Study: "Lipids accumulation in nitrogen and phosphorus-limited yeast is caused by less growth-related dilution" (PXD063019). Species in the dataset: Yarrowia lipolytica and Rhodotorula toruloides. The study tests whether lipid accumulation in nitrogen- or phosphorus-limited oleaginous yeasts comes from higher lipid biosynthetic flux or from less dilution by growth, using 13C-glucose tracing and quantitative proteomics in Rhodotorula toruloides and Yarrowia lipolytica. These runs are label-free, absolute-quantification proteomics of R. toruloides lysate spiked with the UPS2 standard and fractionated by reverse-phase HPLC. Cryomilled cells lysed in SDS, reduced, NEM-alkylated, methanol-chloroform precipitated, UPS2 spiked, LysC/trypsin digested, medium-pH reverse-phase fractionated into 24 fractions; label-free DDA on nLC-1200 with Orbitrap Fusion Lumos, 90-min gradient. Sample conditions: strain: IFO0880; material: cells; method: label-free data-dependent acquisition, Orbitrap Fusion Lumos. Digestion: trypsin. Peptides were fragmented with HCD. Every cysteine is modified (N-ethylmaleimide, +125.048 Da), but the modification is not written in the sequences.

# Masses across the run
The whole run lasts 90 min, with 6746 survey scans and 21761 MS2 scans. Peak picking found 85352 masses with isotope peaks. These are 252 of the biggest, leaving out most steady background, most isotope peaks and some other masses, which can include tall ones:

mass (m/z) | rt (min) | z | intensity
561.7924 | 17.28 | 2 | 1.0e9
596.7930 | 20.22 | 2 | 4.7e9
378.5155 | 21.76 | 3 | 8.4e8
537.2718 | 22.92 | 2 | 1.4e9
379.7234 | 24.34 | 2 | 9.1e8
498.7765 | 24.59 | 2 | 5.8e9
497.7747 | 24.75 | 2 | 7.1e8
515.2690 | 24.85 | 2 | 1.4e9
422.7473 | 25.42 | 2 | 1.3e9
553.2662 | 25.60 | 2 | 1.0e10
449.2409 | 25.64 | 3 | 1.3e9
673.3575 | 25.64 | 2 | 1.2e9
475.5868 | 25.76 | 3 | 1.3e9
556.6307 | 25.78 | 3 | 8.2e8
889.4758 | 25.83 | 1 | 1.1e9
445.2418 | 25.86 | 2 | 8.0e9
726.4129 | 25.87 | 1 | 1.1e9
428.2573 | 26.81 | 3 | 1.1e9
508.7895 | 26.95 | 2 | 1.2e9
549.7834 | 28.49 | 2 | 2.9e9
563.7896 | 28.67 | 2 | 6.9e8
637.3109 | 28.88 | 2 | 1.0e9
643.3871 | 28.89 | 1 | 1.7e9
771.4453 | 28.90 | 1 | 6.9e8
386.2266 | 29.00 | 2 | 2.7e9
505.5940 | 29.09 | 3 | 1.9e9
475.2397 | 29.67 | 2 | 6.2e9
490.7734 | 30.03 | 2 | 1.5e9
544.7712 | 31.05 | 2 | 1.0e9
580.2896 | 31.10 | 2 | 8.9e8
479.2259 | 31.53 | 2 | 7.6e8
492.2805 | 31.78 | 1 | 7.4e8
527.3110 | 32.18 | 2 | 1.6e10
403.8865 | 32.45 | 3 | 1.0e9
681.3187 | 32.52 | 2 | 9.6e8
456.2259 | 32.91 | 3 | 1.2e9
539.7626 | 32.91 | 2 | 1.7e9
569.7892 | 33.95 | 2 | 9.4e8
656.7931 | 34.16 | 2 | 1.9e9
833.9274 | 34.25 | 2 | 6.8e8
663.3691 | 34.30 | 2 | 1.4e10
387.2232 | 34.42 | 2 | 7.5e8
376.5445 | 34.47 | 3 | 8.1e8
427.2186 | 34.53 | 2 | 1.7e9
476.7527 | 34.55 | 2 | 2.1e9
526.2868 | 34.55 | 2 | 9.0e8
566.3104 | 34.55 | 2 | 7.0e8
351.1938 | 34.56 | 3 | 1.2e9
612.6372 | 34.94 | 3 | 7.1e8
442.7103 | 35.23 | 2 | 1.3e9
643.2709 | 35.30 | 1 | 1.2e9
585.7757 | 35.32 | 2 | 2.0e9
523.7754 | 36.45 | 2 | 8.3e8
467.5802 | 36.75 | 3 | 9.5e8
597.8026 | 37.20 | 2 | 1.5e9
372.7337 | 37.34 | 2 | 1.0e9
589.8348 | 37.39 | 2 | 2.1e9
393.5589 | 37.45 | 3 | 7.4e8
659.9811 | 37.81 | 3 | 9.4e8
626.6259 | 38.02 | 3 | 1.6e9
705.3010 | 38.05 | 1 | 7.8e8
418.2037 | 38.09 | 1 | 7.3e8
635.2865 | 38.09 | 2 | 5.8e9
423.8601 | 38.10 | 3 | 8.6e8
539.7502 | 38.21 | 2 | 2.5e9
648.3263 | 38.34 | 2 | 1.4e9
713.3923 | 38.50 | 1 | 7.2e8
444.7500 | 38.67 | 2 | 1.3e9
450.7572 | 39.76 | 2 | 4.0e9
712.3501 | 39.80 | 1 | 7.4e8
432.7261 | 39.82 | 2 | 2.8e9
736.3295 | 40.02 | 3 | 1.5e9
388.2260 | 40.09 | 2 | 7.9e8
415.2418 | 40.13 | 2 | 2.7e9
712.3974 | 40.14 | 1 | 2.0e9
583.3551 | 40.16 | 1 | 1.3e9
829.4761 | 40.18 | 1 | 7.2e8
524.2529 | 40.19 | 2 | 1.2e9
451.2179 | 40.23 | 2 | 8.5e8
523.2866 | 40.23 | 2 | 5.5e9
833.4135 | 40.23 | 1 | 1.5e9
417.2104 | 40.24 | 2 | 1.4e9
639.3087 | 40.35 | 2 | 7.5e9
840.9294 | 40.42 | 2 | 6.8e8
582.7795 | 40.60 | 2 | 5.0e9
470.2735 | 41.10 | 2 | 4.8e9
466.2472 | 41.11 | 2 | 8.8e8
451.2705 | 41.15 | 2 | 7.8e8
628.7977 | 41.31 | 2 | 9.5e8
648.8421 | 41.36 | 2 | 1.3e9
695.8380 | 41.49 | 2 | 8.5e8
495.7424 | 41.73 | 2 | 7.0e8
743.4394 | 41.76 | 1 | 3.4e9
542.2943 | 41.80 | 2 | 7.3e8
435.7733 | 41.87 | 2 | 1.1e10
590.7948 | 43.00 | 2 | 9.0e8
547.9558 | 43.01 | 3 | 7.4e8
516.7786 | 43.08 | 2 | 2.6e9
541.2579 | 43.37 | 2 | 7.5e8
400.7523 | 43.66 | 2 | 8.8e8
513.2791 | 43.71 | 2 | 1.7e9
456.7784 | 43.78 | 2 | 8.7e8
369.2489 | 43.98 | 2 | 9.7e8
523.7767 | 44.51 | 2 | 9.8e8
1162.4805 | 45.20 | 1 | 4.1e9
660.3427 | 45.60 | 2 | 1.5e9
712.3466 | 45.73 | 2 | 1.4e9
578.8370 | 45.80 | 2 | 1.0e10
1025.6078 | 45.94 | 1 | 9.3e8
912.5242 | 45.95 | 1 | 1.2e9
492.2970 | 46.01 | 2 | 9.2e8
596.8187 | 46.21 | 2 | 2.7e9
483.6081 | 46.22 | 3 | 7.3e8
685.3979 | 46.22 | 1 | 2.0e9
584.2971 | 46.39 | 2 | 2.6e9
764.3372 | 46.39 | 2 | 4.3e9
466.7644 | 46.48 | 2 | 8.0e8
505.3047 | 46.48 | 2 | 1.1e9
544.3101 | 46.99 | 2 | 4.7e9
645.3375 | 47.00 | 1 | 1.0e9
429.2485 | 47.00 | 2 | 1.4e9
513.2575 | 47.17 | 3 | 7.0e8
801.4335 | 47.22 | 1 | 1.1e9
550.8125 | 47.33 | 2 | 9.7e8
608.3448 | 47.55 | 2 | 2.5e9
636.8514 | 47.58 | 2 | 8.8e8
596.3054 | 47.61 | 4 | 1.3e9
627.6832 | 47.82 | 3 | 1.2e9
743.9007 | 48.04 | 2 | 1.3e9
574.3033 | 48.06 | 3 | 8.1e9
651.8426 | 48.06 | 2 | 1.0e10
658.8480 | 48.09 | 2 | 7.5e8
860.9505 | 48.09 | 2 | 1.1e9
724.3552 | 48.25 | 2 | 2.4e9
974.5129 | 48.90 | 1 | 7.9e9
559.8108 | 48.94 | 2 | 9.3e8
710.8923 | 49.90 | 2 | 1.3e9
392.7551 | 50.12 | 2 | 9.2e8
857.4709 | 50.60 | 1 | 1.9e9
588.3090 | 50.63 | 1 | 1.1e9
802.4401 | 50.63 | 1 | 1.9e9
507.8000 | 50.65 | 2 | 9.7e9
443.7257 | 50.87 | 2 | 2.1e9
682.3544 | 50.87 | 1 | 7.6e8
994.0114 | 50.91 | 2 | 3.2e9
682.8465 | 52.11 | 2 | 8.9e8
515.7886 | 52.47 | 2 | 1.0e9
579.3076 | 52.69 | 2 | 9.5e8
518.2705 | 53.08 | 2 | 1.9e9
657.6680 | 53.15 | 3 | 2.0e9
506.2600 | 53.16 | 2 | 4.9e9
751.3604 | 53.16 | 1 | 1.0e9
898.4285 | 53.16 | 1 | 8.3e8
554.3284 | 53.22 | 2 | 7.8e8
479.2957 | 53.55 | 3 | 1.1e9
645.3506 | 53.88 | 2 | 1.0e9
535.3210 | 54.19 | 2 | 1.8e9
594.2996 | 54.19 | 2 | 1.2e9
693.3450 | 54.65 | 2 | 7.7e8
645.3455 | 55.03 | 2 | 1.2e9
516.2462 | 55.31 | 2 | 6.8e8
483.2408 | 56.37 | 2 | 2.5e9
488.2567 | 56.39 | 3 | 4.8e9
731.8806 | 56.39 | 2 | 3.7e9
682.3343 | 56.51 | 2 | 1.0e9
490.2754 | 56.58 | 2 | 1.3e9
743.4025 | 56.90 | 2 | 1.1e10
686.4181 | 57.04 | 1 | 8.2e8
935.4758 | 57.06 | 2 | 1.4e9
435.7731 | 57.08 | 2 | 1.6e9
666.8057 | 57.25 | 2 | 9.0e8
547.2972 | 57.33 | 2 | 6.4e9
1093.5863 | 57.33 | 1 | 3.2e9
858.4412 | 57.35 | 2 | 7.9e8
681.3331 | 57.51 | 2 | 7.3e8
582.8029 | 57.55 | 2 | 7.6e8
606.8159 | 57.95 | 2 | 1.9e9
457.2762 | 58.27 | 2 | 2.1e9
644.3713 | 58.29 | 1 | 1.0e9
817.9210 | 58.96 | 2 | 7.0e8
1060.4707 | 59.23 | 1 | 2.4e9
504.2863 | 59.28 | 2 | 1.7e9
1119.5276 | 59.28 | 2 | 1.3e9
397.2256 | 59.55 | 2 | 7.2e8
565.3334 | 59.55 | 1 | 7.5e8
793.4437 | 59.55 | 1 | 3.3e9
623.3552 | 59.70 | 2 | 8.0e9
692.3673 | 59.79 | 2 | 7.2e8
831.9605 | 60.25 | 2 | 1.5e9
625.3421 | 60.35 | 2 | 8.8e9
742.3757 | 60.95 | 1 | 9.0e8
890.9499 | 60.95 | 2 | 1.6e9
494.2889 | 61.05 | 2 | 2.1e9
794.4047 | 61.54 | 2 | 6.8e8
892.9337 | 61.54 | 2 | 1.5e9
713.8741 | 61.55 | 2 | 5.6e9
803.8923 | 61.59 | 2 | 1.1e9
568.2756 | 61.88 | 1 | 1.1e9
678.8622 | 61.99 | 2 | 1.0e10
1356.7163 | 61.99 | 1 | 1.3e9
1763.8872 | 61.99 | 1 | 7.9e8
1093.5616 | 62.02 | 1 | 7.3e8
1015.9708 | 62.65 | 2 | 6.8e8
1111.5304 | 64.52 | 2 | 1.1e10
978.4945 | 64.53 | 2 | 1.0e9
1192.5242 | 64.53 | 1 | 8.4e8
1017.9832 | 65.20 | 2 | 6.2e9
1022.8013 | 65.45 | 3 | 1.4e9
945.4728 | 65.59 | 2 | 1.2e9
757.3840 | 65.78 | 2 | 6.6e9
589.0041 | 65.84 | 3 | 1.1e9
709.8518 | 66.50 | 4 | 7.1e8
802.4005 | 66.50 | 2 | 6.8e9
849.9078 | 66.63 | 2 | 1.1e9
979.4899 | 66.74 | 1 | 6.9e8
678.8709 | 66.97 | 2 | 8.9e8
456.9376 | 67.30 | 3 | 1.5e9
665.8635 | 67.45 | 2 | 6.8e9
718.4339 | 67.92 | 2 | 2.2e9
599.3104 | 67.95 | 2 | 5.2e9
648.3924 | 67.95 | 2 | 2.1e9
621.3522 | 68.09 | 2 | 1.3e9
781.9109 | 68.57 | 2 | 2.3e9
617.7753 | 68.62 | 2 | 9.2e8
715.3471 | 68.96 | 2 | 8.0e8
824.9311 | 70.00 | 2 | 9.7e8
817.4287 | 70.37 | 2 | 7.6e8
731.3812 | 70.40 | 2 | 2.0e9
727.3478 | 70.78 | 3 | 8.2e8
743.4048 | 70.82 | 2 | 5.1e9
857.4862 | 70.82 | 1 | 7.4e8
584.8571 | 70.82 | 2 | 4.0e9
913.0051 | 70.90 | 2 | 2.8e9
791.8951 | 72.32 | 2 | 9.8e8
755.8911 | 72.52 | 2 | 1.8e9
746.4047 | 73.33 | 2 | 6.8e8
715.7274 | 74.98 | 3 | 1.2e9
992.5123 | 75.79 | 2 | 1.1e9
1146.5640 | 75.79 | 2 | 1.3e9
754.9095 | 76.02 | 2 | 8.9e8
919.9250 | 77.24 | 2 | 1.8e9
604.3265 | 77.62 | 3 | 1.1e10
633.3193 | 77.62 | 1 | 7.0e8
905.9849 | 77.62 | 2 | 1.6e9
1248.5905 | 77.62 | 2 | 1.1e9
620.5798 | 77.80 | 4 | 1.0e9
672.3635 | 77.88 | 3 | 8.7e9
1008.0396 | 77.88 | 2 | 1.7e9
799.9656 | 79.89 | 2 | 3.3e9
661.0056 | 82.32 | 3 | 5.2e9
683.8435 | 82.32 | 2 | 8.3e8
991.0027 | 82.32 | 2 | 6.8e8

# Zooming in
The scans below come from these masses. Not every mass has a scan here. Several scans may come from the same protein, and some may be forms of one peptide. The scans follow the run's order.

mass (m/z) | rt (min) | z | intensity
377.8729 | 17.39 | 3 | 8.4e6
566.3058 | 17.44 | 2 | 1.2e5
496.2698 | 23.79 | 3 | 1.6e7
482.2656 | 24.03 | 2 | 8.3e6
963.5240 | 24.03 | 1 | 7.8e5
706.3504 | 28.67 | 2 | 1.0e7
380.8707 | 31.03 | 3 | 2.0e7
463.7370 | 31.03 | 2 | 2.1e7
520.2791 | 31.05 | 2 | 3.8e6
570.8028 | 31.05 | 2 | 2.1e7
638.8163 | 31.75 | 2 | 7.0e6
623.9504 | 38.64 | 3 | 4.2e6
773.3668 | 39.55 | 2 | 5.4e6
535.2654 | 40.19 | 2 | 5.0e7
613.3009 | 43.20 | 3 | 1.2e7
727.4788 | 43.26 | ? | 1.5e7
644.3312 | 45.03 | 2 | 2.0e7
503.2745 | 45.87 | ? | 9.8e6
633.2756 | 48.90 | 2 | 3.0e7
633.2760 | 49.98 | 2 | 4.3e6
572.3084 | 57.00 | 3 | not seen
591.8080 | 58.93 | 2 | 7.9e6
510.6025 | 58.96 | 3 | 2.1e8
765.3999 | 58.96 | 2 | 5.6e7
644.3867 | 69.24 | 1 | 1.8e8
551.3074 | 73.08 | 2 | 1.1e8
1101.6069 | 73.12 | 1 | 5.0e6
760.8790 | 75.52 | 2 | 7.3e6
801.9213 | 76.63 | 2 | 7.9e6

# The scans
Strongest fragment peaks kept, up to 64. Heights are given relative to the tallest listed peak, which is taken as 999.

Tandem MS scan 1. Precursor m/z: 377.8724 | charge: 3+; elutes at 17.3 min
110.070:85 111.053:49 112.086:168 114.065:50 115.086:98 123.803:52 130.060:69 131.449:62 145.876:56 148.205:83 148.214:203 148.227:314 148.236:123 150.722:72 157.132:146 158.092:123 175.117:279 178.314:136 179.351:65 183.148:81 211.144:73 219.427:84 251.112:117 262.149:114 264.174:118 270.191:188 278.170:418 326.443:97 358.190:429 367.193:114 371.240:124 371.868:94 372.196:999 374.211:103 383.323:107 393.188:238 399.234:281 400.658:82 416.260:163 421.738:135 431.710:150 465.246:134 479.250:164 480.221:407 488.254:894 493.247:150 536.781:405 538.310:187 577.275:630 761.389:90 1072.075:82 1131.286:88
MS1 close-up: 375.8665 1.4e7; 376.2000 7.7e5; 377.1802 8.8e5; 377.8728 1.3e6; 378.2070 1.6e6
Peaks accounted for: 175.117 = y1 +R, 262.149 = y2 +S, 393.188 = y3 +M, 480.221 = y4 +S, 577.275 = y5 +P, 367.193 = y6(2+) +R, 431.710 = y7(2+) +E, 488.254 = y8(2+) +L, 270.191 = b2 +RL, 399.234 = b3 +E, 278.170 = b4(2+) +R, 479.250 = b8(2+), 158.092 = y1-17, 358.190 = y6-18(2+), 538.310 = b4-17, 371.240 = a3, 371.868 = precursor-18(3+), 372.196 = precursor-17(3+), 112.086 = Imm-R-17
Peptide candidates:
- RLERPSMSR: high
Source protein: Mitochondrial carrier domain-containing protein (AAT19DRAFT_9695, A0A2T0A0P0)

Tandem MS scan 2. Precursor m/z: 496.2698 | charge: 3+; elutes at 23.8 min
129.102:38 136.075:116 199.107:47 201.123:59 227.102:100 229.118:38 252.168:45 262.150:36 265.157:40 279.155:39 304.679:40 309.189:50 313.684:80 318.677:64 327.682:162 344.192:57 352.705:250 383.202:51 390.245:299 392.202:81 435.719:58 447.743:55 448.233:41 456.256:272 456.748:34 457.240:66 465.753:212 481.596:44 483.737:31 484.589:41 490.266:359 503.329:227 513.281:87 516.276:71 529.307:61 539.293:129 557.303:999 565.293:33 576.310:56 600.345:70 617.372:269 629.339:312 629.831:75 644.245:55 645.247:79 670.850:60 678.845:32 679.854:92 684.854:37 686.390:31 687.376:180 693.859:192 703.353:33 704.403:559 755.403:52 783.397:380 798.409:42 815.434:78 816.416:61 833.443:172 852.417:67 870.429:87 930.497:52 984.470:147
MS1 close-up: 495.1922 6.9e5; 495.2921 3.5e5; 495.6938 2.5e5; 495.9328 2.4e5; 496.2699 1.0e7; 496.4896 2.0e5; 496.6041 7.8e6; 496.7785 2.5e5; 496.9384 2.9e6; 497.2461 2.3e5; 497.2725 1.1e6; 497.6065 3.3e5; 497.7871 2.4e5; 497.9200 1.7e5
Peaks accounted for: 390.245 = y3 +SRK, 503.329 = y4 +L, 252.168 = y4(2+), 617.372 = y5 +N, 309.189 = y5(2+), 704.403 = y6 +S, 352.705 = y6(2+), 833.443 = y7 +E, 930.497 = y8 +P, 465.753 = y8(2+), 516.276 = y9(2+) +T, 456.256 = b4, 557.303 = b5 +T, 279.155 = b5(2+), 327.682 = b6(2+) +P, 783.397 = b7 +E, 392.202 = b7(2+), 870.429 = b8 +S, 435.719 = b8(2+), 984.470 = b9 +N, 670.850 = b12(2+) +LSR, 129.102 = y1-18, 600.345 = y5-17, 686.390 = y6-18, 687.376 = y6-17, 344.192 = y6-17(2+), 815.434 = y7-18, 816.416 = y7-17, 456.748 = y8-18(2+), 457.240 = y8-17(2+), 539.293 = b5-18, 318.677 = b6-18(2+), 852.417 = b8-18, 483.737 = b9-18(2+), 529.307 = a5, 755.403 = a7, 490.266 = precursor-18(3+), 199.107 = internal TP, 201.123 = internal LS, 227.102 = internal PE, 229.118 = internal LD
Peptide candidates:
- ARLDTPESNLSRK: high
Source protein: Inositol-1-monophosphatase (RHTO0S_26e01332g, A0A061BHH4)

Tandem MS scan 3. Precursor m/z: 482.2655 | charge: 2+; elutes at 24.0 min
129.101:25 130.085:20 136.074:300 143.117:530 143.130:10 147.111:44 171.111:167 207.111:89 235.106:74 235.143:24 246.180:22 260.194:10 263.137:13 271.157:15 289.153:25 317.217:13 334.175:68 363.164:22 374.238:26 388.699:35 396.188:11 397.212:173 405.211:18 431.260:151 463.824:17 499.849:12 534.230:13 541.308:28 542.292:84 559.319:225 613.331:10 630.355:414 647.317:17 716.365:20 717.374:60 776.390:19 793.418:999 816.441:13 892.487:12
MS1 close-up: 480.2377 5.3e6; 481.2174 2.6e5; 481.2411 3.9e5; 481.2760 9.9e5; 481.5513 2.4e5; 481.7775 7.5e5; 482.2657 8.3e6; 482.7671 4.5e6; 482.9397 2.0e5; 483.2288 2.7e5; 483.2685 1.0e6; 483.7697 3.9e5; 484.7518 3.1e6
Peaks accounted for: 147.111 = y1 +K, 260.194 = y2 +I, 317.217 = y3 +G, 374.238 = y4 +G, 431.260 = y5 +G, 559.319 = y6 +Q, 630.355 = y7 +A, 793.418 = y8 +Y, 397.212 = y8(2+), 892.487 = y9 +V, 171.111 = b2 +AV, 334.175 = b3 +Y, 405.211 = b4 +A, 647.317 = b7 +QGG, 129.101 = y1-18, 130.085 = y1-17, 542.292 = y6-17, 613.331 = y7-17, 776.390 = y8-17, 388.699 = y8-17(2+), 143.117 = a2, 207.111 = internal YA-28, 235.106 = internal YA, 235.143 = internal VY-28, 263.137 = internal VY, 363.164 = internal YAQ, 136.074 = Imm-Y
Peptide candidates:
- AVYAQGGGIK: high
Source protein: Mitochondrial carrier domain-containing protein (AAT19DRAFT_9695, A0A2T0A0P0)

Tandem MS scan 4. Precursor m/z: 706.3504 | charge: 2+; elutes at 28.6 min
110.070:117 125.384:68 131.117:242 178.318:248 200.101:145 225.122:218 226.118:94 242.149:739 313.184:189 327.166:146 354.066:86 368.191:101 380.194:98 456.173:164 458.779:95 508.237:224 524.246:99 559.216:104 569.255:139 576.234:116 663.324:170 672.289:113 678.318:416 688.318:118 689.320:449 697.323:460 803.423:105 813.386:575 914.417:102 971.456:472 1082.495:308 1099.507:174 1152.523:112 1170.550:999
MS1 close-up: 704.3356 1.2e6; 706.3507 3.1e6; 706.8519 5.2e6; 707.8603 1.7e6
Peaks accounted for: 508.237 = y4, 813.386 = y7 +PAH, 971.456 = y9 +GT, 1099.507 = y10 +Q, 1170.550 = y11 +A, 242.149 = b2 +LQ, 313.184 = b3 +A, 1082.495 = y10-17, 225.122 = b2-17, 200.101 = internal QA, 226.118 = internal PQ, 327.166 = internal PQT, 110.070 = Imm-H
Peptide candidates:
- LQAQGTPAHPQTY: fairly high
Source protein: Mitochondrial carrier domain-containing protein (AAT19DRAFT_9695, A0A2T0A0P0)

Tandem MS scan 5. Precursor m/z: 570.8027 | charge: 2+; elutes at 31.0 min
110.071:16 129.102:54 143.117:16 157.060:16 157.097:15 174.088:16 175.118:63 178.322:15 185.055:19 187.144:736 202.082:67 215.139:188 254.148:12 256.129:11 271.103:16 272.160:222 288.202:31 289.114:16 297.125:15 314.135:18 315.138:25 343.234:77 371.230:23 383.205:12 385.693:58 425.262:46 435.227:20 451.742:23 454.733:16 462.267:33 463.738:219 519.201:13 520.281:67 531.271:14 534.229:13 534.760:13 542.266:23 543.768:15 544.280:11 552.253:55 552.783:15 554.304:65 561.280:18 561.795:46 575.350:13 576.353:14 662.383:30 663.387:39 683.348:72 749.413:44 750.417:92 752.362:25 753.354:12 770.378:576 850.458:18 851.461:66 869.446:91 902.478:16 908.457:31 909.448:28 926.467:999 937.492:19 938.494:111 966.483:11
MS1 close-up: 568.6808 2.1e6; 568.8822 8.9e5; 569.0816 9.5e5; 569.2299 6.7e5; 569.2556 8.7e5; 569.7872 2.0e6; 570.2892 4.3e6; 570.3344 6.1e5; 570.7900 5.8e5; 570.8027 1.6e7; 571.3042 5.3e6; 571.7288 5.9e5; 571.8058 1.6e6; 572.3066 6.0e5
Peaks accounted for: 175.118 = y1 +R, 288.202 = y2 +L, 425.262 = y3 +H, 554.304 = y4 +E, 683.348 = y5 +E, 770.378 = y6 +S, 385.693 = y6(2+), 869.446 = y7 +V, 435.227 = y7(2+), 926.467 = y8 +G, 463.738 = y8(2+), 520.281 = y9(2+) +L, 215.139 = b2 +TL, 272.160 = b3 +G, 371.230 = b4 +V, 966.483 = b9, 752.362 = y6-18, 753.354 = y6-17, 908.457 = y8-18, 909.448 = y8-17, 454.733 = y8-18(2+), 254.148 = b3-18, 187.144 = a2, 343.234 = a4, 938.494 = a9, 561.795 = precursor-18(2+), 129.102 = internal GV-28, 157.097 = internal GV, 110.071 = Imm-H
Peptide candidates:
- TLGVSEEHLR: high
Source protein: Mitochondrial proton/calcium exchanger protein (RHTO0S_15e04192g, A0A061BDD1)
Probably mixed in: SNSTSSLSSLR, charge 2, m/z 569.79; its peaks: 202.082 = b2, 289.114 = b3, 462.267 = y4, 575.350 = y5, 662.383 = y6, 749.413 = y7, 850.458 = y8, 937.492 = y9

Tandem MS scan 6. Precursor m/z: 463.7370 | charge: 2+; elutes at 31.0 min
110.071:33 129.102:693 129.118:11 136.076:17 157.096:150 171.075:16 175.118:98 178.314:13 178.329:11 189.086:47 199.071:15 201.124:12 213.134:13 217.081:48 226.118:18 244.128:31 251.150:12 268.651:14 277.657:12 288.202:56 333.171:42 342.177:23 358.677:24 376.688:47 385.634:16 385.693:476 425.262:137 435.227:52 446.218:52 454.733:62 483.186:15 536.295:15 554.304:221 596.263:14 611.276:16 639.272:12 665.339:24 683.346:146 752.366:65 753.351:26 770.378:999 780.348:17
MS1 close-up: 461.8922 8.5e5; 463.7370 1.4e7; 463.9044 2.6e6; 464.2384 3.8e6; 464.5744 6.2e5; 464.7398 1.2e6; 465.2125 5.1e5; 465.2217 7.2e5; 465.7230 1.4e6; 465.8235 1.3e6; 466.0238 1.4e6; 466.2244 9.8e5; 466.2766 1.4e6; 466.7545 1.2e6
Compared with scan 5, this peptide measures about 214.13 Da lighter. The two peak together, so the shorter may have broken off the longer in the ion source. Recurring here: scan 5's y1, y2, y3, y4, y5, y6, y6(2+) and y7(2+). Moved by the same mass: scan 5's b4 to 157.096 (b2 here).
Peaks accounted for: 175.118 = y1 +R, 288.202 = y2 +L, 425.262 = y3 +H, 554.304 = y4 +E, 277.657 = y4(2+), 683.346 = y5 +E, 342.177 = y5(2+), 770.378 = y6 +S, 385.693 = y6(2+), 435.227 = y7(2+) +V, 157.096 = b2 +GV, 244.128 = b3 +S, 639.272 = b6 +EEH, 536.295 = y4-18, 268.651 = y4-18(2+), 665.339 = y5-18, 333.171 = y5-18(2+), 753.351 = y6-17, 226.118 = b3-18, 129.102 = a2, 611.276 = a6, 454.733 = precursor-18(2+), 189.086 = internal SE-28, 199.071 = internal SE-18, 217.081 = internal SE, 251.150 = internal HL, 483.186 = internal SEEH, 110.071 = Imm-H
Peptide candidates:
- GVSEEHLR: high
Source protein: Mitochondrial proton/calcium exchanger protein (RHTO0S_15e04192g, A0A061BDD1)

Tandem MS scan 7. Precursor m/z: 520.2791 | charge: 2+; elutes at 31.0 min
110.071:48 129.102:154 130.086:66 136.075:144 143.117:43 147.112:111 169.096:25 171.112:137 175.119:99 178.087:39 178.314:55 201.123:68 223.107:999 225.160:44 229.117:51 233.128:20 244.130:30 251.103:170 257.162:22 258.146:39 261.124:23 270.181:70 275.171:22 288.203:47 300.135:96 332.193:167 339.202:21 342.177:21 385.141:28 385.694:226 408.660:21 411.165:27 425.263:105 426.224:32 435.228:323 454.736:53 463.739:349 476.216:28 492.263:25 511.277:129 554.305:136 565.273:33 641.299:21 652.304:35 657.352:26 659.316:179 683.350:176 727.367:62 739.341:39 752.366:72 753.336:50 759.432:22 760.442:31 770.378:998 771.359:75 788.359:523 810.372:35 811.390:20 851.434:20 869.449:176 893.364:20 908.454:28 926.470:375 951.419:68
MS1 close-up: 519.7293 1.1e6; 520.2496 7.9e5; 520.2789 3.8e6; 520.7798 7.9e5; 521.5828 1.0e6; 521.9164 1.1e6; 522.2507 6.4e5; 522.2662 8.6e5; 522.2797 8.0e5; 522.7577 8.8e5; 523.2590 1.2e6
Relative to scan 5, this peptide measures about 101.05 Da lighter. The two peak together, so the shorter may have broken off the longer in the ion source. Recurring here: scan 5's y4, y5, y6, y6(2+), y7, y7(2+), y8 and y8(2+). Moved by the same mass: that scan's b3 to 171.112 (b2 here), b4 to 270.181 (b3 here).
Peaks accounted for: 175.119 = y1 +R, 288.203 = y2 +L, 425.263 = y3 +H, 554.305 = y4 +E, 683.350 = y5 +E, 342.177 = y5(2+), 770.378 = y6 +S, 385.694 = y6(2+), 869.449 = y7 +V, 435.228 = y7(2+), 926.470 = y8 +G, 463.739 = y8(2+), 171.112 = b2 +LG, 270.181 = b3 +V, 752.366 = b7, 851.434 = y7-18, 426.224 = y7-18(2+), 908.454 = y8-18, 454.736 = y8-18(2+), 339.202 = b4-18, 143.117 = a2, 511.277 = precursor-18(2+), 244.130 = internal GVS, 110.071 = Imm-H
Peptide candidates:
- LGVSEEHLR: high
Source protein: Mitochondrial proton/calcium exchanger protein (RHTO0S_15e04192g, A0A061BDD1)

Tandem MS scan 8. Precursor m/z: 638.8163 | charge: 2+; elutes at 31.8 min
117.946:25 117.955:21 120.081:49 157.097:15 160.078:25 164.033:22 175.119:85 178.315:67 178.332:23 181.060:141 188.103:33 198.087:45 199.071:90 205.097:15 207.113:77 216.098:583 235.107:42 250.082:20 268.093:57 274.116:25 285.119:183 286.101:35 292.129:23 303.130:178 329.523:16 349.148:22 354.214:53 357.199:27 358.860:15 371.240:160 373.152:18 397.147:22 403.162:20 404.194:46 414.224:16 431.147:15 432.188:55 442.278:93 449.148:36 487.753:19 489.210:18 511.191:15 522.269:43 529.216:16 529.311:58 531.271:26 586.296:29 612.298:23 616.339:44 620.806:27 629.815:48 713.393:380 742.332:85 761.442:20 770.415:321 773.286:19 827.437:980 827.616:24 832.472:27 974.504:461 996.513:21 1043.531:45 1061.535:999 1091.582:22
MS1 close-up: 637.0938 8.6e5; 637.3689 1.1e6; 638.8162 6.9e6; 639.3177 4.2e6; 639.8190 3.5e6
Peaks accounted for: 175.119 = y1 +R, 371.240 = y3 +PV, 442.278 = y4 +A, 529.311 = y5 +S, 616.339 = y6 +S, 713.393 = y7 +P, 357.199 = y7(2+), 770.415 = y8 +G, 827.437 = y9 +G, 414.224 = y9(2+), 974.504 = y10 +F, 487.753 = y10(2+), 1061.535 = y11 +S, 531.271 = y11(2+), 216.098 = b2 +SQ, 303.130 = b3 +S, 354.214 = y3-17, 1043.531 = y11-18, 522.269 = y11-18(2+), 586.296 = y12-18(2+), 198.087 = b2-18, 199.071 = b2-17, 285.119 = b3-18, 286.101 = b3-17, 432.188 = b4-18, 489.210 = b5-18, 188.103 = a2, 629.815 = precursor-18(2+), 205.097 = internal FG, 207.113 = internal SF-28, 235.107 = internal SF, 274.116 = internal SFG-18, 292.129 = internal SFG, 349.148 = internal SFGG, 120.081 = Imm-F
Peptide candidates:
- SQSFGGPSSAPVR: high
Source protein: FGENESH: predicted gene_7.204 protein (FGENESH: predicted gene_7.204, A0A0K3CG96)

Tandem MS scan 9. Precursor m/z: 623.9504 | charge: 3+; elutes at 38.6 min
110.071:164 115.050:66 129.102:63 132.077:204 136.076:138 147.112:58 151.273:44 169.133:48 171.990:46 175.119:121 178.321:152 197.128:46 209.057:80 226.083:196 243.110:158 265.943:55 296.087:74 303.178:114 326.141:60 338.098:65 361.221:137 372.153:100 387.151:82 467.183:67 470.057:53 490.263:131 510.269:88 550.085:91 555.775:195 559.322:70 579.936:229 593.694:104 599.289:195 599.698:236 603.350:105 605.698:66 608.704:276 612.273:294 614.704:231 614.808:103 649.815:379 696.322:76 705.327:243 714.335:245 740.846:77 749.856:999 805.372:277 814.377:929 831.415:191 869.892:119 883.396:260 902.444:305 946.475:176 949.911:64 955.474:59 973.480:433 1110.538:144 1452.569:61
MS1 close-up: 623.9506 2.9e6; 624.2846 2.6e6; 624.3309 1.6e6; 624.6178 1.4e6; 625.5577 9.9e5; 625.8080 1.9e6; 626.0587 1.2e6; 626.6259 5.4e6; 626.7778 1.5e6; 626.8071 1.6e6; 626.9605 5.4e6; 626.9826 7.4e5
Peaks accounted for: 175.119 = y1 +R, 361.221 = y3 +SV, 490.263 = y4 +E, 603.350 = y5 +L, 902.444 = y7 +AC, 973.480 = y8 +A, 1110.538 = y9 +H, 555.775 = y9(2+), 599.289 = y10(2+) +S, 649.815 = y11(2+) +T, 714.335 = y12(2+) +E, 749.856 = y13(2+) +A, 814.377 = y14(2+) +E, 243.110 = b2 +NQ, 372.153 = b3 +E, 955.474 = y8-18, 705.327 = y12-18(2+), 740.846 = y13-18(2+), 805.372 = y14-18(2+), 869.892 = y15-17(2+), 226.083 = b2-17, 110.071 = Imm-H
Peptide candidates:
- NQEAETSHAACLESVR: high
Source protein: RHTO0S02e04456g1_1 (RHTO0S_02e04456g, A0A061AMP0)

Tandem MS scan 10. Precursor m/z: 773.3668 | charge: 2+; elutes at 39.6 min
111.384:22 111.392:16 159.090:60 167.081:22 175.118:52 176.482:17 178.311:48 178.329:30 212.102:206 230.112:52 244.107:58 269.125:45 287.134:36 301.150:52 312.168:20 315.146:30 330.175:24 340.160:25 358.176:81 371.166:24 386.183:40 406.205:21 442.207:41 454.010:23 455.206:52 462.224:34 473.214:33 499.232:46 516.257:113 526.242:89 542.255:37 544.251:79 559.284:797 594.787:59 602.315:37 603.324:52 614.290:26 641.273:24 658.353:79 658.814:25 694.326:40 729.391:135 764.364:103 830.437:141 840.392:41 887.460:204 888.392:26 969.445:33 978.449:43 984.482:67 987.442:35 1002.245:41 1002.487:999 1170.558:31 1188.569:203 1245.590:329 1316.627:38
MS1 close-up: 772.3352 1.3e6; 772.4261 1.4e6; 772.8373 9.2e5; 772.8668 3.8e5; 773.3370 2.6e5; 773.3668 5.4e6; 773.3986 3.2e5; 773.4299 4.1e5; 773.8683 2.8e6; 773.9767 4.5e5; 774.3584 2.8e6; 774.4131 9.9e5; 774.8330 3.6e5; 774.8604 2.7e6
Peaks accounted for: 175.118 = y1 +R, 462.224 = y4 +ASE, 559.284 = y5 +P, 658.353 = y6 +V, 729.391 = y7 +A, 830.437 = y8 +T, 887.460 = y9 +G, 1002.487 = y10 +N[Deamidated], 1188.569 = y11 +W, 594.787 = y11(2+), 1245.590 = y12 +G, 1316.627 = y13 +A, 658.814 = y13(2+), 694.326 = y14(2+) +A, 230.112 = b3 +ASA, 301.150 = b4 +A, 358.176 = b5 +G, 544.251 = b6 +W, 888.392 = b10, 987.442 = b11 +V, 287.134 = y2-17, 542.255 = y5-17, 984.482 = y10-18, 1170.558 = y11-18, 614.290 = y12-18(2+), 212.102 = b3-18, 340.160 = b5-18, 526.242 = b6-18, 641.273 = b7-18, 969.445 = b11-18, 330.175 = a5, 516.257 = a6, 764.364 = precursor-18(2+), 244.107 = internal GW, 315.146 = internal AGW, 386.183 = internal AAGW, 159.090 = Imm-W
Peptide candidates:
- ASAAGWN[Deamidated]GTAVPASER: high
Source protein: Putative amino acid transporter (FGENESH: predicted gene_8.428, A0A0K3CJ85)

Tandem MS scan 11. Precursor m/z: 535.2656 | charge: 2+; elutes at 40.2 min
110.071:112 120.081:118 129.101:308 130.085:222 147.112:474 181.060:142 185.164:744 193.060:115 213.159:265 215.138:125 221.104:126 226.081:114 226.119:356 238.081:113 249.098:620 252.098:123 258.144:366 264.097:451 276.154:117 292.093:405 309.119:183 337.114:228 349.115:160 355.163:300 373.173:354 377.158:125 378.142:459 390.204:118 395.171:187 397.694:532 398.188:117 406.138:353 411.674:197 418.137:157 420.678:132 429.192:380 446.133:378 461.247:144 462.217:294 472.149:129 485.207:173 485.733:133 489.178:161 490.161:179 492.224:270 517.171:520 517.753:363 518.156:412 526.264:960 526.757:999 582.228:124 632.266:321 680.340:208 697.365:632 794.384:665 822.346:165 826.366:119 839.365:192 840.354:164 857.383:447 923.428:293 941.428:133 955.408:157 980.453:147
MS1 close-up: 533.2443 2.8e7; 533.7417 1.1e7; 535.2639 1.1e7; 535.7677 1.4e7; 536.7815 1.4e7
Peaks accounted for: 147.112 = y1 +K, 276.154 = y2 +E, 390.204 = y3 +N, 941.428 = y8, 258.144 = b2 +KE, 680.340 = b6, 794.384 = b7 +N, 397.694 = b7(2+), 923.428 = b8 +E, 462.217 = b8(2+), 129.101 = y1-18, 130.085 = y1-17, 373.173 = y3-17, 398.188 = y7-17(2+), 526.264 = precursor-18(2+), 526.757 = precursor-17(2+), 110.071 = Imm-H
Peptide candidates:
- KEGEHVNEK: very low
Source protein: C2 domain protein (Rt10032_c14g5252, A0A511KMV4), if the peptide is right

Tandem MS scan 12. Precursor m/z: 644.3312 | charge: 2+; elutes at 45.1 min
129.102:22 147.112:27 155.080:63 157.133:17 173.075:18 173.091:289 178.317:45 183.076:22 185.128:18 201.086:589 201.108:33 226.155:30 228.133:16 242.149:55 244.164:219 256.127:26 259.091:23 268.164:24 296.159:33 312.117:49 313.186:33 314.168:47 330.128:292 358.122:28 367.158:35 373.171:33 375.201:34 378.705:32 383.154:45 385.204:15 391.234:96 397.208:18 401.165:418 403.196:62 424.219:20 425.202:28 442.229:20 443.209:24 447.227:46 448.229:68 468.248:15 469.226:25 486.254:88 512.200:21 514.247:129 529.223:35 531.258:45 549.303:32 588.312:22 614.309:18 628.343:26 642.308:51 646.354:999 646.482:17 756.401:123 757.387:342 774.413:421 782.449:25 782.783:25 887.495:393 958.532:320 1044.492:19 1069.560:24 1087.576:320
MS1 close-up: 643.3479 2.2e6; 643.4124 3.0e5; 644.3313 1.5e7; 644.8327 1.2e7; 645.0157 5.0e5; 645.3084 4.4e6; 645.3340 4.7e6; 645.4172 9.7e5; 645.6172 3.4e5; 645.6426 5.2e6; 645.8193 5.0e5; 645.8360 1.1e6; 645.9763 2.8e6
Peaks accounted for: 147.112 = y1 +K, 244.164 = y2 +P, 391.234 = y3 +F, 549.303 = y5 +SA, 646.354 = y6 +P, 774.413 = y7 +Q, 887.495 = y8 +I, 958.532 = y9 +A, 1087.576 = y10 +E, 201.086 = b2 +AE, 330.128 = b3 +E, 401.165 = b4 +A, 514.247 = b5 +I, 642.308 = b6 +Q, 1044.492 = b10, 129.102 = y1-18, 226.155 = y2-18, 628.343 = y6-18, 756.401 = y7-18, 757.387 = y7-17, 378.705 = y7-18(2+), 1069.560 = y10-18, 183.076 = b2-18, 312.117 = b3-18, 383.154 = b4-18, 173.091 = a2, 373.171 = a4, 486.254 = a5, 614.309 = a6, 157.133 = internal AI-28, 185.128 = internal AI, 242.149 = internal IQ, 256.127 = internal PSA, 259.091 = internal EE, 296.159 = internal EAI-18, 313.186 = internal AIQ, 314.168 = internal EAI, 403.196 = internal PSAF, 442.229 = internal EAIQ, 443.209 = internal EEAI
Peptide candidates:
- AEEAIQPSAFPK: high
Source protein: Glutathione S-transferase kappa (FGENESH: predicted gene_2.551, A0A0K3CEA2)

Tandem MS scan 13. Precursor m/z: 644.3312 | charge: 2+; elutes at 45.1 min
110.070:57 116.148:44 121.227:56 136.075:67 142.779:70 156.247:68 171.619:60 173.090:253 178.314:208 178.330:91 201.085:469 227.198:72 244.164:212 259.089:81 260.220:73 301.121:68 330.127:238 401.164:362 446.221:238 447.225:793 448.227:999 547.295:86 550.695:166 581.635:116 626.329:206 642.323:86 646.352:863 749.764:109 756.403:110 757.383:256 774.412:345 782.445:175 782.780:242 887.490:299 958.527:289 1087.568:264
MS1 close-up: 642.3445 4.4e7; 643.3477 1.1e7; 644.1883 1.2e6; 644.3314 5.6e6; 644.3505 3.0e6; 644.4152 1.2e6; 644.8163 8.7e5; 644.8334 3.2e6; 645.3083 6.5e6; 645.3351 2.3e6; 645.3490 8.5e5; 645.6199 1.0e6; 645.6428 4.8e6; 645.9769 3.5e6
The same precursor as scan 12 and at about the same time. The peaks in common include scan 12's b3, b4, y2, y6, y7, y8, y9 and y10.
Peaks accounted for: 244.164 = y2 +PK, 646.352 = y6, 774.412 = y7 +Q, 887.490 = y8 +I, 958.527 = y9 +A, 1087.568 = y10 +E, 201.085 = b2 +AE, 330.127 = b3 +E, 401.164 = b4 +A, 756.403 = y7-18, 757.383 = y7-17, 173.090 = a2, 259.089 = internal EE
Peptide candidates:
- AEEAIQPSAFPK: high
Source protein: Glutathione S-transferase kappa (FGENESH: predicted gene_2.551, A0A0K3CEA2)

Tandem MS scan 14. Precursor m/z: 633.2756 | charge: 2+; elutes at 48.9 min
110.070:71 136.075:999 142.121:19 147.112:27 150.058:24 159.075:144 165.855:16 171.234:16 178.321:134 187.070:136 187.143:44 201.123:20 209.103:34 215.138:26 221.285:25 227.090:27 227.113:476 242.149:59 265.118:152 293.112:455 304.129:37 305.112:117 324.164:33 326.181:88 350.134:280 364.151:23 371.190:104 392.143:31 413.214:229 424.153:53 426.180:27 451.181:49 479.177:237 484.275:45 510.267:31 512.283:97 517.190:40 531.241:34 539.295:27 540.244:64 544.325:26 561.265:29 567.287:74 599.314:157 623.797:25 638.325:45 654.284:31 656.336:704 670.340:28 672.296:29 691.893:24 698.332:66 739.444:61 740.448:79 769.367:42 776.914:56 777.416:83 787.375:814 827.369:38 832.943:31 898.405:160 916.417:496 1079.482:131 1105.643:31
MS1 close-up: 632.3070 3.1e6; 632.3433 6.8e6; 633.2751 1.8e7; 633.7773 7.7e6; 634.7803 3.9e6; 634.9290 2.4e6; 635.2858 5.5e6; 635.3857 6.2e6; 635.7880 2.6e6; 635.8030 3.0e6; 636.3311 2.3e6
Peaks accounted for: 227.113 = y2 +HA, 326.181 = y3 +V, 413.214 = y4 +S, 512.283 = y5 +V, 599.314 = y6 +S, 656.336 = y7 +G, 787.375 = y8 +M, 916.417 = y9 +E, 1079.482 = y10 +Y, 540.244 = y10(2+), 187.070 = b2 +DA, 350.134 = b3 +Y, 479.177 = b4 +E, 209.103 = y2-18, 638.325 = y7-18, 769.367 = y8-18, 898.405 = y9-18, 531.241 = y10-18(2+), 159.075 = a2, 451.181 = a4, 265.118 = internal YE-28, 293.112 = internal YE, 324.164 = internal SVH, 364.151 = internal AYE, 424.153 = internal YEM, 110.070 = Imm-H, 136.075 = Imm-Y
Peptide candidates:
- DAYEMGSVSVHA: high
Source protein: FGENESH: predicted gene_12.260 protein (FGENESH: predicted gene_12.260, A0A0K3CKP8)

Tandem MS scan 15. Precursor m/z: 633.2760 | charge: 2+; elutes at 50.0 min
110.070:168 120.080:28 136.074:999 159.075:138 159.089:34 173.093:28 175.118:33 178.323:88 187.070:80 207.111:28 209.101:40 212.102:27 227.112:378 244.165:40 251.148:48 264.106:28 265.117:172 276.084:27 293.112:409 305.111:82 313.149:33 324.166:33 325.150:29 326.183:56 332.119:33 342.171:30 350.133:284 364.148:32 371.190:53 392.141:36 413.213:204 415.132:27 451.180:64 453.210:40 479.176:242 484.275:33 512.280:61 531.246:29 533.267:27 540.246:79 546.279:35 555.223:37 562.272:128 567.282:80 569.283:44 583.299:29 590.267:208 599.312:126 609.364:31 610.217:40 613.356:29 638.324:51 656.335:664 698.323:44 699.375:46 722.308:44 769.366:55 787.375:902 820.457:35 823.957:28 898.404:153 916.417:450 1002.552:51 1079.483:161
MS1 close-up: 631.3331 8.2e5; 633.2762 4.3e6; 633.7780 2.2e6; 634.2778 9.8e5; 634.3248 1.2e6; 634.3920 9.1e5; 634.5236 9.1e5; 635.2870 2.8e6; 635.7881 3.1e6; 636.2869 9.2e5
The same precursor as scan 14. The peaks in common include scan 14's y4, y5, y6, y7, y8, y9, y10 and y10(2+).
Peaks accounted for: 227.112 = y2 +HA, 326.183 = y3 +V, 413.213 = y4 +S, 512.280 = y5 +V, 599.312 = y6 +S, 656.335 = y7 +G, 787.375 = y8 +M, 916.417 = y9 +E, 1079.483 = y10 +Y, 540.246 = y10(2+), 187.070 = b2 +DA, 350.133 = b3 +Y, 479.176 = b4 +E, 610.217 = b5 +M, 209.101 = y2-18, 638.324 = y7-18, 769.366 = y8-18, 898.404 = y9-18, 332.119 = b3-18, 159.075 = a2, 451.180 = a4, 265.117 = internal YE-28, 293.112 = internal YE, 324.166 = internal SVH, 364.148 = internal AYE, 110.070 = Imm-H, 136.074 = Imm-Y
Peptide candidates:
- DAYEMGSVSVHA: high
Source protein: FGENESH: predicted gene_12.260 protein (FGENESH: predicted gene_12.260, A0A0K3CKP8)

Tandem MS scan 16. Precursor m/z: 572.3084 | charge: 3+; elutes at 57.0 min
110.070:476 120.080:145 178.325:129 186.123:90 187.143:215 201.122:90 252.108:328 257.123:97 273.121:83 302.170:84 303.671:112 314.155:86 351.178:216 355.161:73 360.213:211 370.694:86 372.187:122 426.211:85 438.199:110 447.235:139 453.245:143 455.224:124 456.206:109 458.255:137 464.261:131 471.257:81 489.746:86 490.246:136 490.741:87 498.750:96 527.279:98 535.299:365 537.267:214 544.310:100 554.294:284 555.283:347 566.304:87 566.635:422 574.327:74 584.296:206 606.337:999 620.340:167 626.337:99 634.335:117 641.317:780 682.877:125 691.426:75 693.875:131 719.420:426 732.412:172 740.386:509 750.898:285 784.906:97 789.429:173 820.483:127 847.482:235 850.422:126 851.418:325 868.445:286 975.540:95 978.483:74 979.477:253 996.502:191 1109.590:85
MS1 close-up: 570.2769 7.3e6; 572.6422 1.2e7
Peaks accounted for: 447.235 = y3 +FH[Oxidation]K, 584.296 = y4 +H, 641.317 = y5 +G, 740.386 = y6 +V, 370.694 = y6(2+), 868.445 = y7 +Q, 996.502 = y8 +Q, 498.750 = y8(2+), 1109.590 = y9 +L, 626.337 = y11(2+) +AA, 682.877 = y12(2+) +I, 732.412 = y13(2+) +V, 789.429 = y14(2+) +N, 252.108 = b2 +HN, 351.178 = b3 +V, 464.261 = b4 +I, 535.299 = b5 +A, 606.337 = b6 +A, 303.671 = b6(2+), 719.420 = b7 +L, 360.213 = b7(2+), 847.482 = b8 +Q, 975.540 = b9 +Q, 784.906 = b14(2+), 851.418 = y7-17, 426.211 = y7-17(2+), 979.477 = y8-17, 490.246 = y8-17(2+), 691.426 = a7, 566.304 = precursor-18(3+), 566.635 = precursor-17(3+), 257.123 = internal QQ, 110.070 = Imm-H, 120.080 = Imm-F
Peptide candidates:
- HNVIAALQQVGHFH[Oxidation]K: low
Source protein: BY PROTMAP: gi|472582887|gb|EMS20549.1| Hmg20b-like protein [Rhodosporidium toruloides NP11] gi|647396784|emb|CDR39320.1| RHTO0S04e03884g1_1 [Rhodosporidium toruloides] (FGENESH: predicted gene_9.198, A0A0K3CP74), if the peptide is right

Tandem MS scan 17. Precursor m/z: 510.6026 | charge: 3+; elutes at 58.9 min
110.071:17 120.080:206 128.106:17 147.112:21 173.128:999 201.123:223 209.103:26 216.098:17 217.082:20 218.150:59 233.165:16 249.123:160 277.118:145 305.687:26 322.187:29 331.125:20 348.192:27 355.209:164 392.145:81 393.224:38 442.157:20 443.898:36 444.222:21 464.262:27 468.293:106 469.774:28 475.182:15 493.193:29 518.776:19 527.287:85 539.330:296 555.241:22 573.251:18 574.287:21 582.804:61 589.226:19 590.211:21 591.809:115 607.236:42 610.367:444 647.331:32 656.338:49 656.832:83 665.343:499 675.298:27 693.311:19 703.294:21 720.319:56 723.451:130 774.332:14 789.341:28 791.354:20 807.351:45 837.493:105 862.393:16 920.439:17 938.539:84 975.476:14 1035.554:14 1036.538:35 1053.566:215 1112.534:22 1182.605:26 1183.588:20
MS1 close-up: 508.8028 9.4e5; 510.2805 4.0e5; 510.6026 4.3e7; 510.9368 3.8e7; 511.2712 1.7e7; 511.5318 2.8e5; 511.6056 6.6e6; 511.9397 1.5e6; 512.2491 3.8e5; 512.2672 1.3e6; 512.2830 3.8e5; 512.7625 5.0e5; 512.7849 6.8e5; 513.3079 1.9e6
Peaks accounted for: 147.112 = y1 +K, 218.150 = y2 +A, 355.209 = y3 +H, 468.293 = y4 +I, 539.330 = y5 +A, 610.367 = y6 +A, 305.687 = y6(2+), 723.451 = y7 +L, 837.493 = y8 +N, 938.539 = y9 +T, 469.774 = y9(2+), 1053.566 = y10 +D, 527.287 = y10(2+), 1182.605 = y11 +E, 591.809 = y11(2+), 665.343 = y12(2+) +F, 443.898 = y12(3+), 201.123 = b2 +SL, 348.192 = b3 +F, 693.311 = b6 +EDT, 807.351 = b7 +N, 920.439 = b8 +L, 656.832 = b12(2+), 1035.554 = y10-18, 1036.538 = y10-17, 518.776 = y10-17(2+), 582.804 = y11-18(2+), 656.338 = y12-18(2+), 675.298 = b6-18, 789.341 = b7-18, 173.128 = a2, 209.103 = internal HA, 216.098 = internal TN, 217.082 = internal DT, 249.123 = internal FE-28, 277.118 = internal FE, 322.187 = internal AIH, 331.125 = internal DTN, 392.145 = internal FED, 393.224 = internal AAIH, 493.193 = internal FEDT, 110.071 = Imm-H, 120.080 = Imm-F
Peptide candidates:
- SLFEDTNLAAIHAK: high
Source protein: Histone-fold-containing protein (AAT19DRAFT_8629, A0A2T0AHS0)

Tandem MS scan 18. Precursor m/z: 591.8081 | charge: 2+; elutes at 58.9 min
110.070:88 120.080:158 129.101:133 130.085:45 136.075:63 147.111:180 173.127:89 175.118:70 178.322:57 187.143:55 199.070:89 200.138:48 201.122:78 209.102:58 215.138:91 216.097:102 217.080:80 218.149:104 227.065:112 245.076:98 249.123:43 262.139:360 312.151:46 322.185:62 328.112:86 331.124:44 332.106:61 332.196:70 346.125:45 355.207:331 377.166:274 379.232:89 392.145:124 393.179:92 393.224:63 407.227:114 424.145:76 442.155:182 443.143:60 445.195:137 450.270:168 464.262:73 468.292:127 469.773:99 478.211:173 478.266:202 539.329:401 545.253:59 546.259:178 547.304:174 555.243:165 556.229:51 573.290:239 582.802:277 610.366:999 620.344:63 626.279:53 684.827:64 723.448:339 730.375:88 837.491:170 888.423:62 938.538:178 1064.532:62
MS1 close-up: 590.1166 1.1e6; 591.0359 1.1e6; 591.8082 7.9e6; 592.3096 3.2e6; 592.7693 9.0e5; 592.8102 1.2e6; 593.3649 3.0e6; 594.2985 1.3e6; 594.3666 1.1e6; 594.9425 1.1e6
Compared with scan 17, this peptide measures about 347.18 Da lighter. The peaks in common include that scan's y3, y4, y5, y6, y7, y8, y9 and y9(2+). Shifted by that mass: scan 17's b6 to 346.125 (b3 here).
Peaks accounted for: 147.111 = y1 +K, 218.149 = y2 +A, 355.207 = y3 +H, 468.292 = y4 +I, 539.329 = y5 +A, 610.366 = y6 +A, 723.448 = y7 +L, 837.491 = y8 +N, 938.538 = y9 +T, 469.773 = y9(2+), 245.076 = b2 +ED, 346.125 = b3 +T, 129.101 = y1-18, 130.085 = y1-17, 200.138 = y2-18, 201.122 = y2-17, 227.065 = b2-18, 328.112 = b3-18, 442.155 = b4-18, 443.143 = b4-17, 555.243 = b5-18, 626.279 = b6-18, 217.080 = a2, 582.802 = precursor-18(2+), 209.102 = internal HA, 216.097 = internal TN, 322.185 = internal AIH, 331.124 = internal DTN, 393.224 = internal AAIH, 110.070 = Imm-H
Peptide candidates:
- EDTNLAAIHAK: high
Source protein: Histone-fold-containing protein (AAT19DRAFT_8629, A0A2T0AHS0)

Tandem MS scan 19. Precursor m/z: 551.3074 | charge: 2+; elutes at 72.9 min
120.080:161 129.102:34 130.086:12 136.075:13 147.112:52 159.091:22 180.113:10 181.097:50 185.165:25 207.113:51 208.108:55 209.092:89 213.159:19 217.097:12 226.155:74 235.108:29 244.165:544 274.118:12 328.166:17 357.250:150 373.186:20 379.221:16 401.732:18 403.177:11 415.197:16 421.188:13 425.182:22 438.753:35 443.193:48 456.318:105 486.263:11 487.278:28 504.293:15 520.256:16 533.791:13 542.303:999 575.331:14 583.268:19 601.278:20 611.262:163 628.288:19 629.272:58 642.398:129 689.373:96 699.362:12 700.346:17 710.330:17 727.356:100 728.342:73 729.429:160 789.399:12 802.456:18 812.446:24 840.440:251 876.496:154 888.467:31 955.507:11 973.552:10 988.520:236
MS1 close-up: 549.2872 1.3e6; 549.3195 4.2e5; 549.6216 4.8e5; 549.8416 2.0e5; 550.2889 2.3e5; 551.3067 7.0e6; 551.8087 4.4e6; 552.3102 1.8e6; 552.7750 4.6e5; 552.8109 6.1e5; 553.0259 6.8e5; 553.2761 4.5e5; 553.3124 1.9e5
Peaks accounted for: 147.112 = y1 +K, 244.165 = y2 +P, 357.250 = y3 +L, 456.318 = y4 +V, 642.398 = y5 +W, 729.429 = y6 +S, 876.496 = y7 +F, 438.753 = y7(2+), 973.552 = y8 +P, 487.278 = y8(2+), 373.186 = b3 +QPF, 955.507 = b8, 129.102 = y1-18, 130.086 = y1-17, 226.155 = y2-18, 208.108 = b2-18, 209.092 = b2-17, 443.193 = b4-17, 628.288 = b5-18, 629.272 = b5-17, 727.356 = b6-18, 728.342 = b6-17, 840.440 = b7-18, 542.303 = precursor-18(2+), 185.165 = internal VL-28, 207.113 = internal FS-28, 213.159 = internal VL, 217.097 = internal FS-18, 235.108 = internal FS, 274.118 = internal SW, 403.177 = internal FSW-18, 421.188 = internal FSW, 520.256 = internal FSWV, 120.080 = Imm-F, 159.091 = Imm-W
Peptide candidates:
- QPFSWVLPK: high
Source protein: FGENESH: predicted gene_12.260 protein (FGENESH: predicted gene_12.260, A0A0K3CKP8)

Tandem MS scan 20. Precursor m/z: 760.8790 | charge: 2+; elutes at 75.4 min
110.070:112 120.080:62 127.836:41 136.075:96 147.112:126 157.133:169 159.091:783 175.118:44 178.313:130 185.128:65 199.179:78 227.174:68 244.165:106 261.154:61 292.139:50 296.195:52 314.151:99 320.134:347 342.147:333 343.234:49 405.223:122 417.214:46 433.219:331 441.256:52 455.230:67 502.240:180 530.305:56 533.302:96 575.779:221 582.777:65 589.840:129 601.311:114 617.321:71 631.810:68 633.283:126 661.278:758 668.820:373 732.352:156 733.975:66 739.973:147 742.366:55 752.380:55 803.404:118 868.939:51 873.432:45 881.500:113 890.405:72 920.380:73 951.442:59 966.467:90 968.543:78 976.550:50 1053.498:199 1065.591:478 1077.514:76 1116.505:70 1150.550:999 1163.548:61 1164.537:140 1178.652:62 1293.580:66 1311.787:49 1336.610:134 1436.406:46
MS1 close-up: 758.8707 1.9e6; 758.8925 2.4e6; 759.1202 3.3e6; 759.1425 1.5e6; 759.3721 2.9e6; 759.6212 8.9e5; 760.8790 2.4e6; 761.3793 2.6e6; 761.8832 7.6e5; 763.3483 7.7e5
Peaks accounted for: 147.112 = y1 +K, 261.154 = y2 +N, 617.321 = y5 +NLE, 803.404 = y6 +W, 966.467 = y7 +Y, 1053.498 = y8 +S, 1150.550 = y9 +P, 575.779 = y9(2+), 668.820 = y10(2+) +W, 185.128 = b2 +AI, 157.133 = a2, 136.075 = Imm-Y, 159.091 = Imm-W
Peptide candidates:
- AIWPSYWNLENK: low
- AIWPSYWNIENK: low
Mass alone cannot separate the I and L versions.
Source protein: FGENESH: predicted gene_12.260 protein (FGENESH: predicted gene_12.260, A0A0K3CKP8)

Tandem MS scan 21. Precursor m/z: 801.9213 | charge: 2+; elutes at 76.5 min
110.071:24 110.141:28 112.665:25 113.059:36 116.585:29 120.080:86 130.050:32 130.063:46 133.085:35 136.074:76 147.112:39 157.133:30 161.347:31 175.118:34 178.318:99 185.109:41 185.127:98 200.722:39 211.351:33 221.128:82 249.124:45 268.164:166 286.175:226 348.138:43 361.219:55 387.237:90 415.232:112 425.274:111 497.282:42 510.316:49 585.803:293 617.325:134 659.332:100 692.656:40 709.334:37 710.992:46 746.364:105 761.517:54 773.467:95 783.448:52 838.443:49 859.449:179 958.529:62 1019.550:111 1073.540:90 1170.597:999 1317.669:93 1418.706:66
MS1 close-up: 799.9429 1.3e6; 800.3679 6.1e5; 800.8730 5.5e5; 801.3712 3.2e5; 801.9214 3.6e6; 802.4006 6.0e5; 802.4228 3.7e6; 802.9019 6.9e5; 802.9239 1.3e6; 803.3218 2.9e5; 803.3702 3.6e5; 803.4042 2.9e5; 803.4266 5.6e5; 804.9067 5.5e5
Peaks accounted for: 147.112 = y1 +K, 617.325 = y7, 746.364 = y8 +E, 859.449 = y9 +L, 958.529 = y10 +V, 1073.540 = y11 +D, 1170.597 = y12 +P, 585.803 = y12(2+), 1317.669 = y13 +F, 659.332 = y13(2+), 1418.706 = y14 +T, 185.127 = b2 +LA, 286.175 = b3 +T, 268.164 = b3-18, 415.232 = b4-18, 157.133 = a2, 221.128 = internal TF-28, 249.124 = internal TF, 120.080 = Imm-F
Peptide candidates:
- LATFPDVLEGAGVADK: high
Source protein: BY PROTMAP: gi|472582887|gb|EMS20549.1| Hmg20b-like protein [Rhodosporidium toruloides NP11] gi|647396784|emb|CDR39320.1| RHTO0S04e03884g1_1 [Rhodosporidium toruloides] (FGENESH: predicted gene_9.198, A0A0K3CP74)

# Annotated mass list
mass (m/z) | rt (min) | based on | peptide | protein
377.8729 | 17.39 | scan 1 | RLERPSMSR | Mitochondrial carrier domain-containing protein (A0A2T0A0P0)
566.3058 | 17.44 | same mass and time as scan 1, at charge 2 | RLERPSMSR | Mitochondrial carrier domain-containing protein (A0A2T0A0P0)
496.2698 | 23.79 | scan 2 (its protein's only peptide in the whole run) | ARLDTPESNLSRK | Inositol-1-monophosphatase (A0A061BHH4) (rests on one peptide)
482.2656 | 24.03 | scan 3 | AVYAQGGGIK | Mitochondrial carrier domain-containing protein (A0A2T0A0P0)
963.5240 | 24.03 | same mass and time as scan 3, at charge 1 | AVYAQGGGIK | Mitochondrial carrier domain-containing protein (A0A2T0A0P0)
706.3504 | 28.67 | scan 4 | LQAQGTPAHPQTY | Mitochondrial carrier domain-containing protein (A0A2T0A0P0)
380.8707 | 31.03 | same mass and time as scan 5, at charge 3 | TLGVSEEHLR | Mitochondrial proton/calcium exchanger protein (A0A061BDD1)
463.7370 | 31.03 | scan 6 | GVSEEHLR | Mitochondrial proton/calcium exchanger protein (A0A061BDD1)
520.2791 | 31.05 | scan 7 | LGVSEEHLR | Mitochondrial proton/calcium exchanger protein (A0A061BDD1)
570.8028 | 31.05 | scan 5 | TLGVSEEHLR | Mitochondrial proton/calcium exchanger protein (A0A061BDD1)
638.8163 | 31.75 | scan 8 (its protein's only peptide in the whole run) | SQSFGGPSSAPVR | FGENESH: predicted gene_7.204 protein (A0A0K3CG96) (rests on one peptide)
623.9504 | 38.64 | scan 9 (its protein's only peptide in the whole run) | NQEAETSHAACLESVR | RHTO0S02e04456g1_1 (A0A061AMP0) (rests on one peptide)
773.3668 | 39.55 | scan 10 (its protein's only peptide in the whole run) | ASAAGWN[Deamidated]GTAVPASER | Putative amino acid transporter (A0A0K3CJ85) (rests on one peptide)
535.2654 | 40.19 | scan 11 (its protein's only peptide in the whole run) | KEGEHVNEK (only a guess) | C2 domain protein (A0A511KMV4), if the peptide is right (rests on one peptide)
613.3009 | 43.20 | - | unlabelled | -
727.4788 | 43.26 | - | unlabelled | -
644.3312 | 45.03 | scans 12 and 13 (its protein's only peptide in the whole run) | AEEAIQPSAFPK | Glutathione S-transferase kappa (A0A0K3CEA2) (rests on one peptide)
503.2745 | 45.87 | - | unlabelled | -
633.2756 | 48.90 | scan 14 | DAYEMGSVSVHA | FGENESH: predicted gene_12.260 protein (A0A0K3CKP8)
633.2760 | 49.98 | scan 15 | DAYEMGSVSVHA | FGENESH: predicted gene_12.260 protein (A0A0K3CKP8)
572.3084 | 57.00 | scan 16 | HNVIAALQQVGHFH[Oxidation]K (uncertain) | BY PROTMAP: gi|472582887|gb|EMS20549.1| Hmg20b-like protein [Rhodosporidium toruloides NP11] gi|647396784|emb|CDR39320.1| RHTO0S04e03884g1_1 [Rhodosporidium toruloides] (A0A0K3CP74), if the peptide is right
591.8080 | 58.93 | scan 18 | EDTNLAAIHAK | Histone-fold-containing protein (A0A2T0AHS0)
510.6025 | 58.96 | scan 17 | SLFEDTNLAAIHAK | Histone-fold-containing protein (A0A2T0AHS0)
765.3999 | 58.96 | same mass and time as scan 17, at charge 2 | SLFEDTNLAAIHAK | Histone-fold-containing protein (A0A2T0AHS0)
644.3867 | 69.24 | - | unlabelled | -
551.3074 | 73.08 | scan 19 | QPFSWVLPK | FGENESH: predicted gene_12.260 protein (A0A0K3CKP8)
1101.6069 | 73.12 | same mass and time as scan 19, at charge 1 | QPFSWVLPK | FGENESH: predicted gene_12.260 protein (A0A0K3CKP8)
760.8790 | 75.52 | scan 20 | AIWPSYWNLENK (I or L uncertain) | FGENESH: predicted gene_12.260 protein (A0A0K3CKP8)
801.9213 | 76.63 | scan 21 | LATFPDVLEGAGVADK | BY PROTMAP: gi|472582887|gb|EMS20549.1| Hmg20b-like protein [Rhodosporidium toruloides NP11] gi|647396784|emb|CDR39320.1| RHTO0S04e03884g1_1 [Rhodosporidium toruloides] (A0A0K3CP74)

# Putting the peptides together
- Scans 1, 3 and 4: 3 peptides of Mitochondrial carrier domain-containing protein (AAT19DRAFT_9695, A0A2T0A0P0). These scans cover residues 286-294, 503-512 and 683-695 of its 762 residues.
- Scans 5, 6 and 7: 3 peptides of Mitochondrial proton/calcium exchanger protein (RHTO0S_15e04192g, A0A061BDD1). These scans cover residues 359-368 of its 756 residues.
- Scans 14, 15, 19 and 20: 3 peptides of FGENESH: predicted gene_12.260 protein (FGENESH: predicted gene_12.260, A0A0K3CKP8). These scans cover residues 14-22, 158-169 and 541-552 of its 552 residues.
- Scans 17 and 18: 2 peptides of Histone-fold-containing protein (AAT19DRAFT_8629, A0A2T0AHS0). These scans cover residues 127-140 of its 226 residues.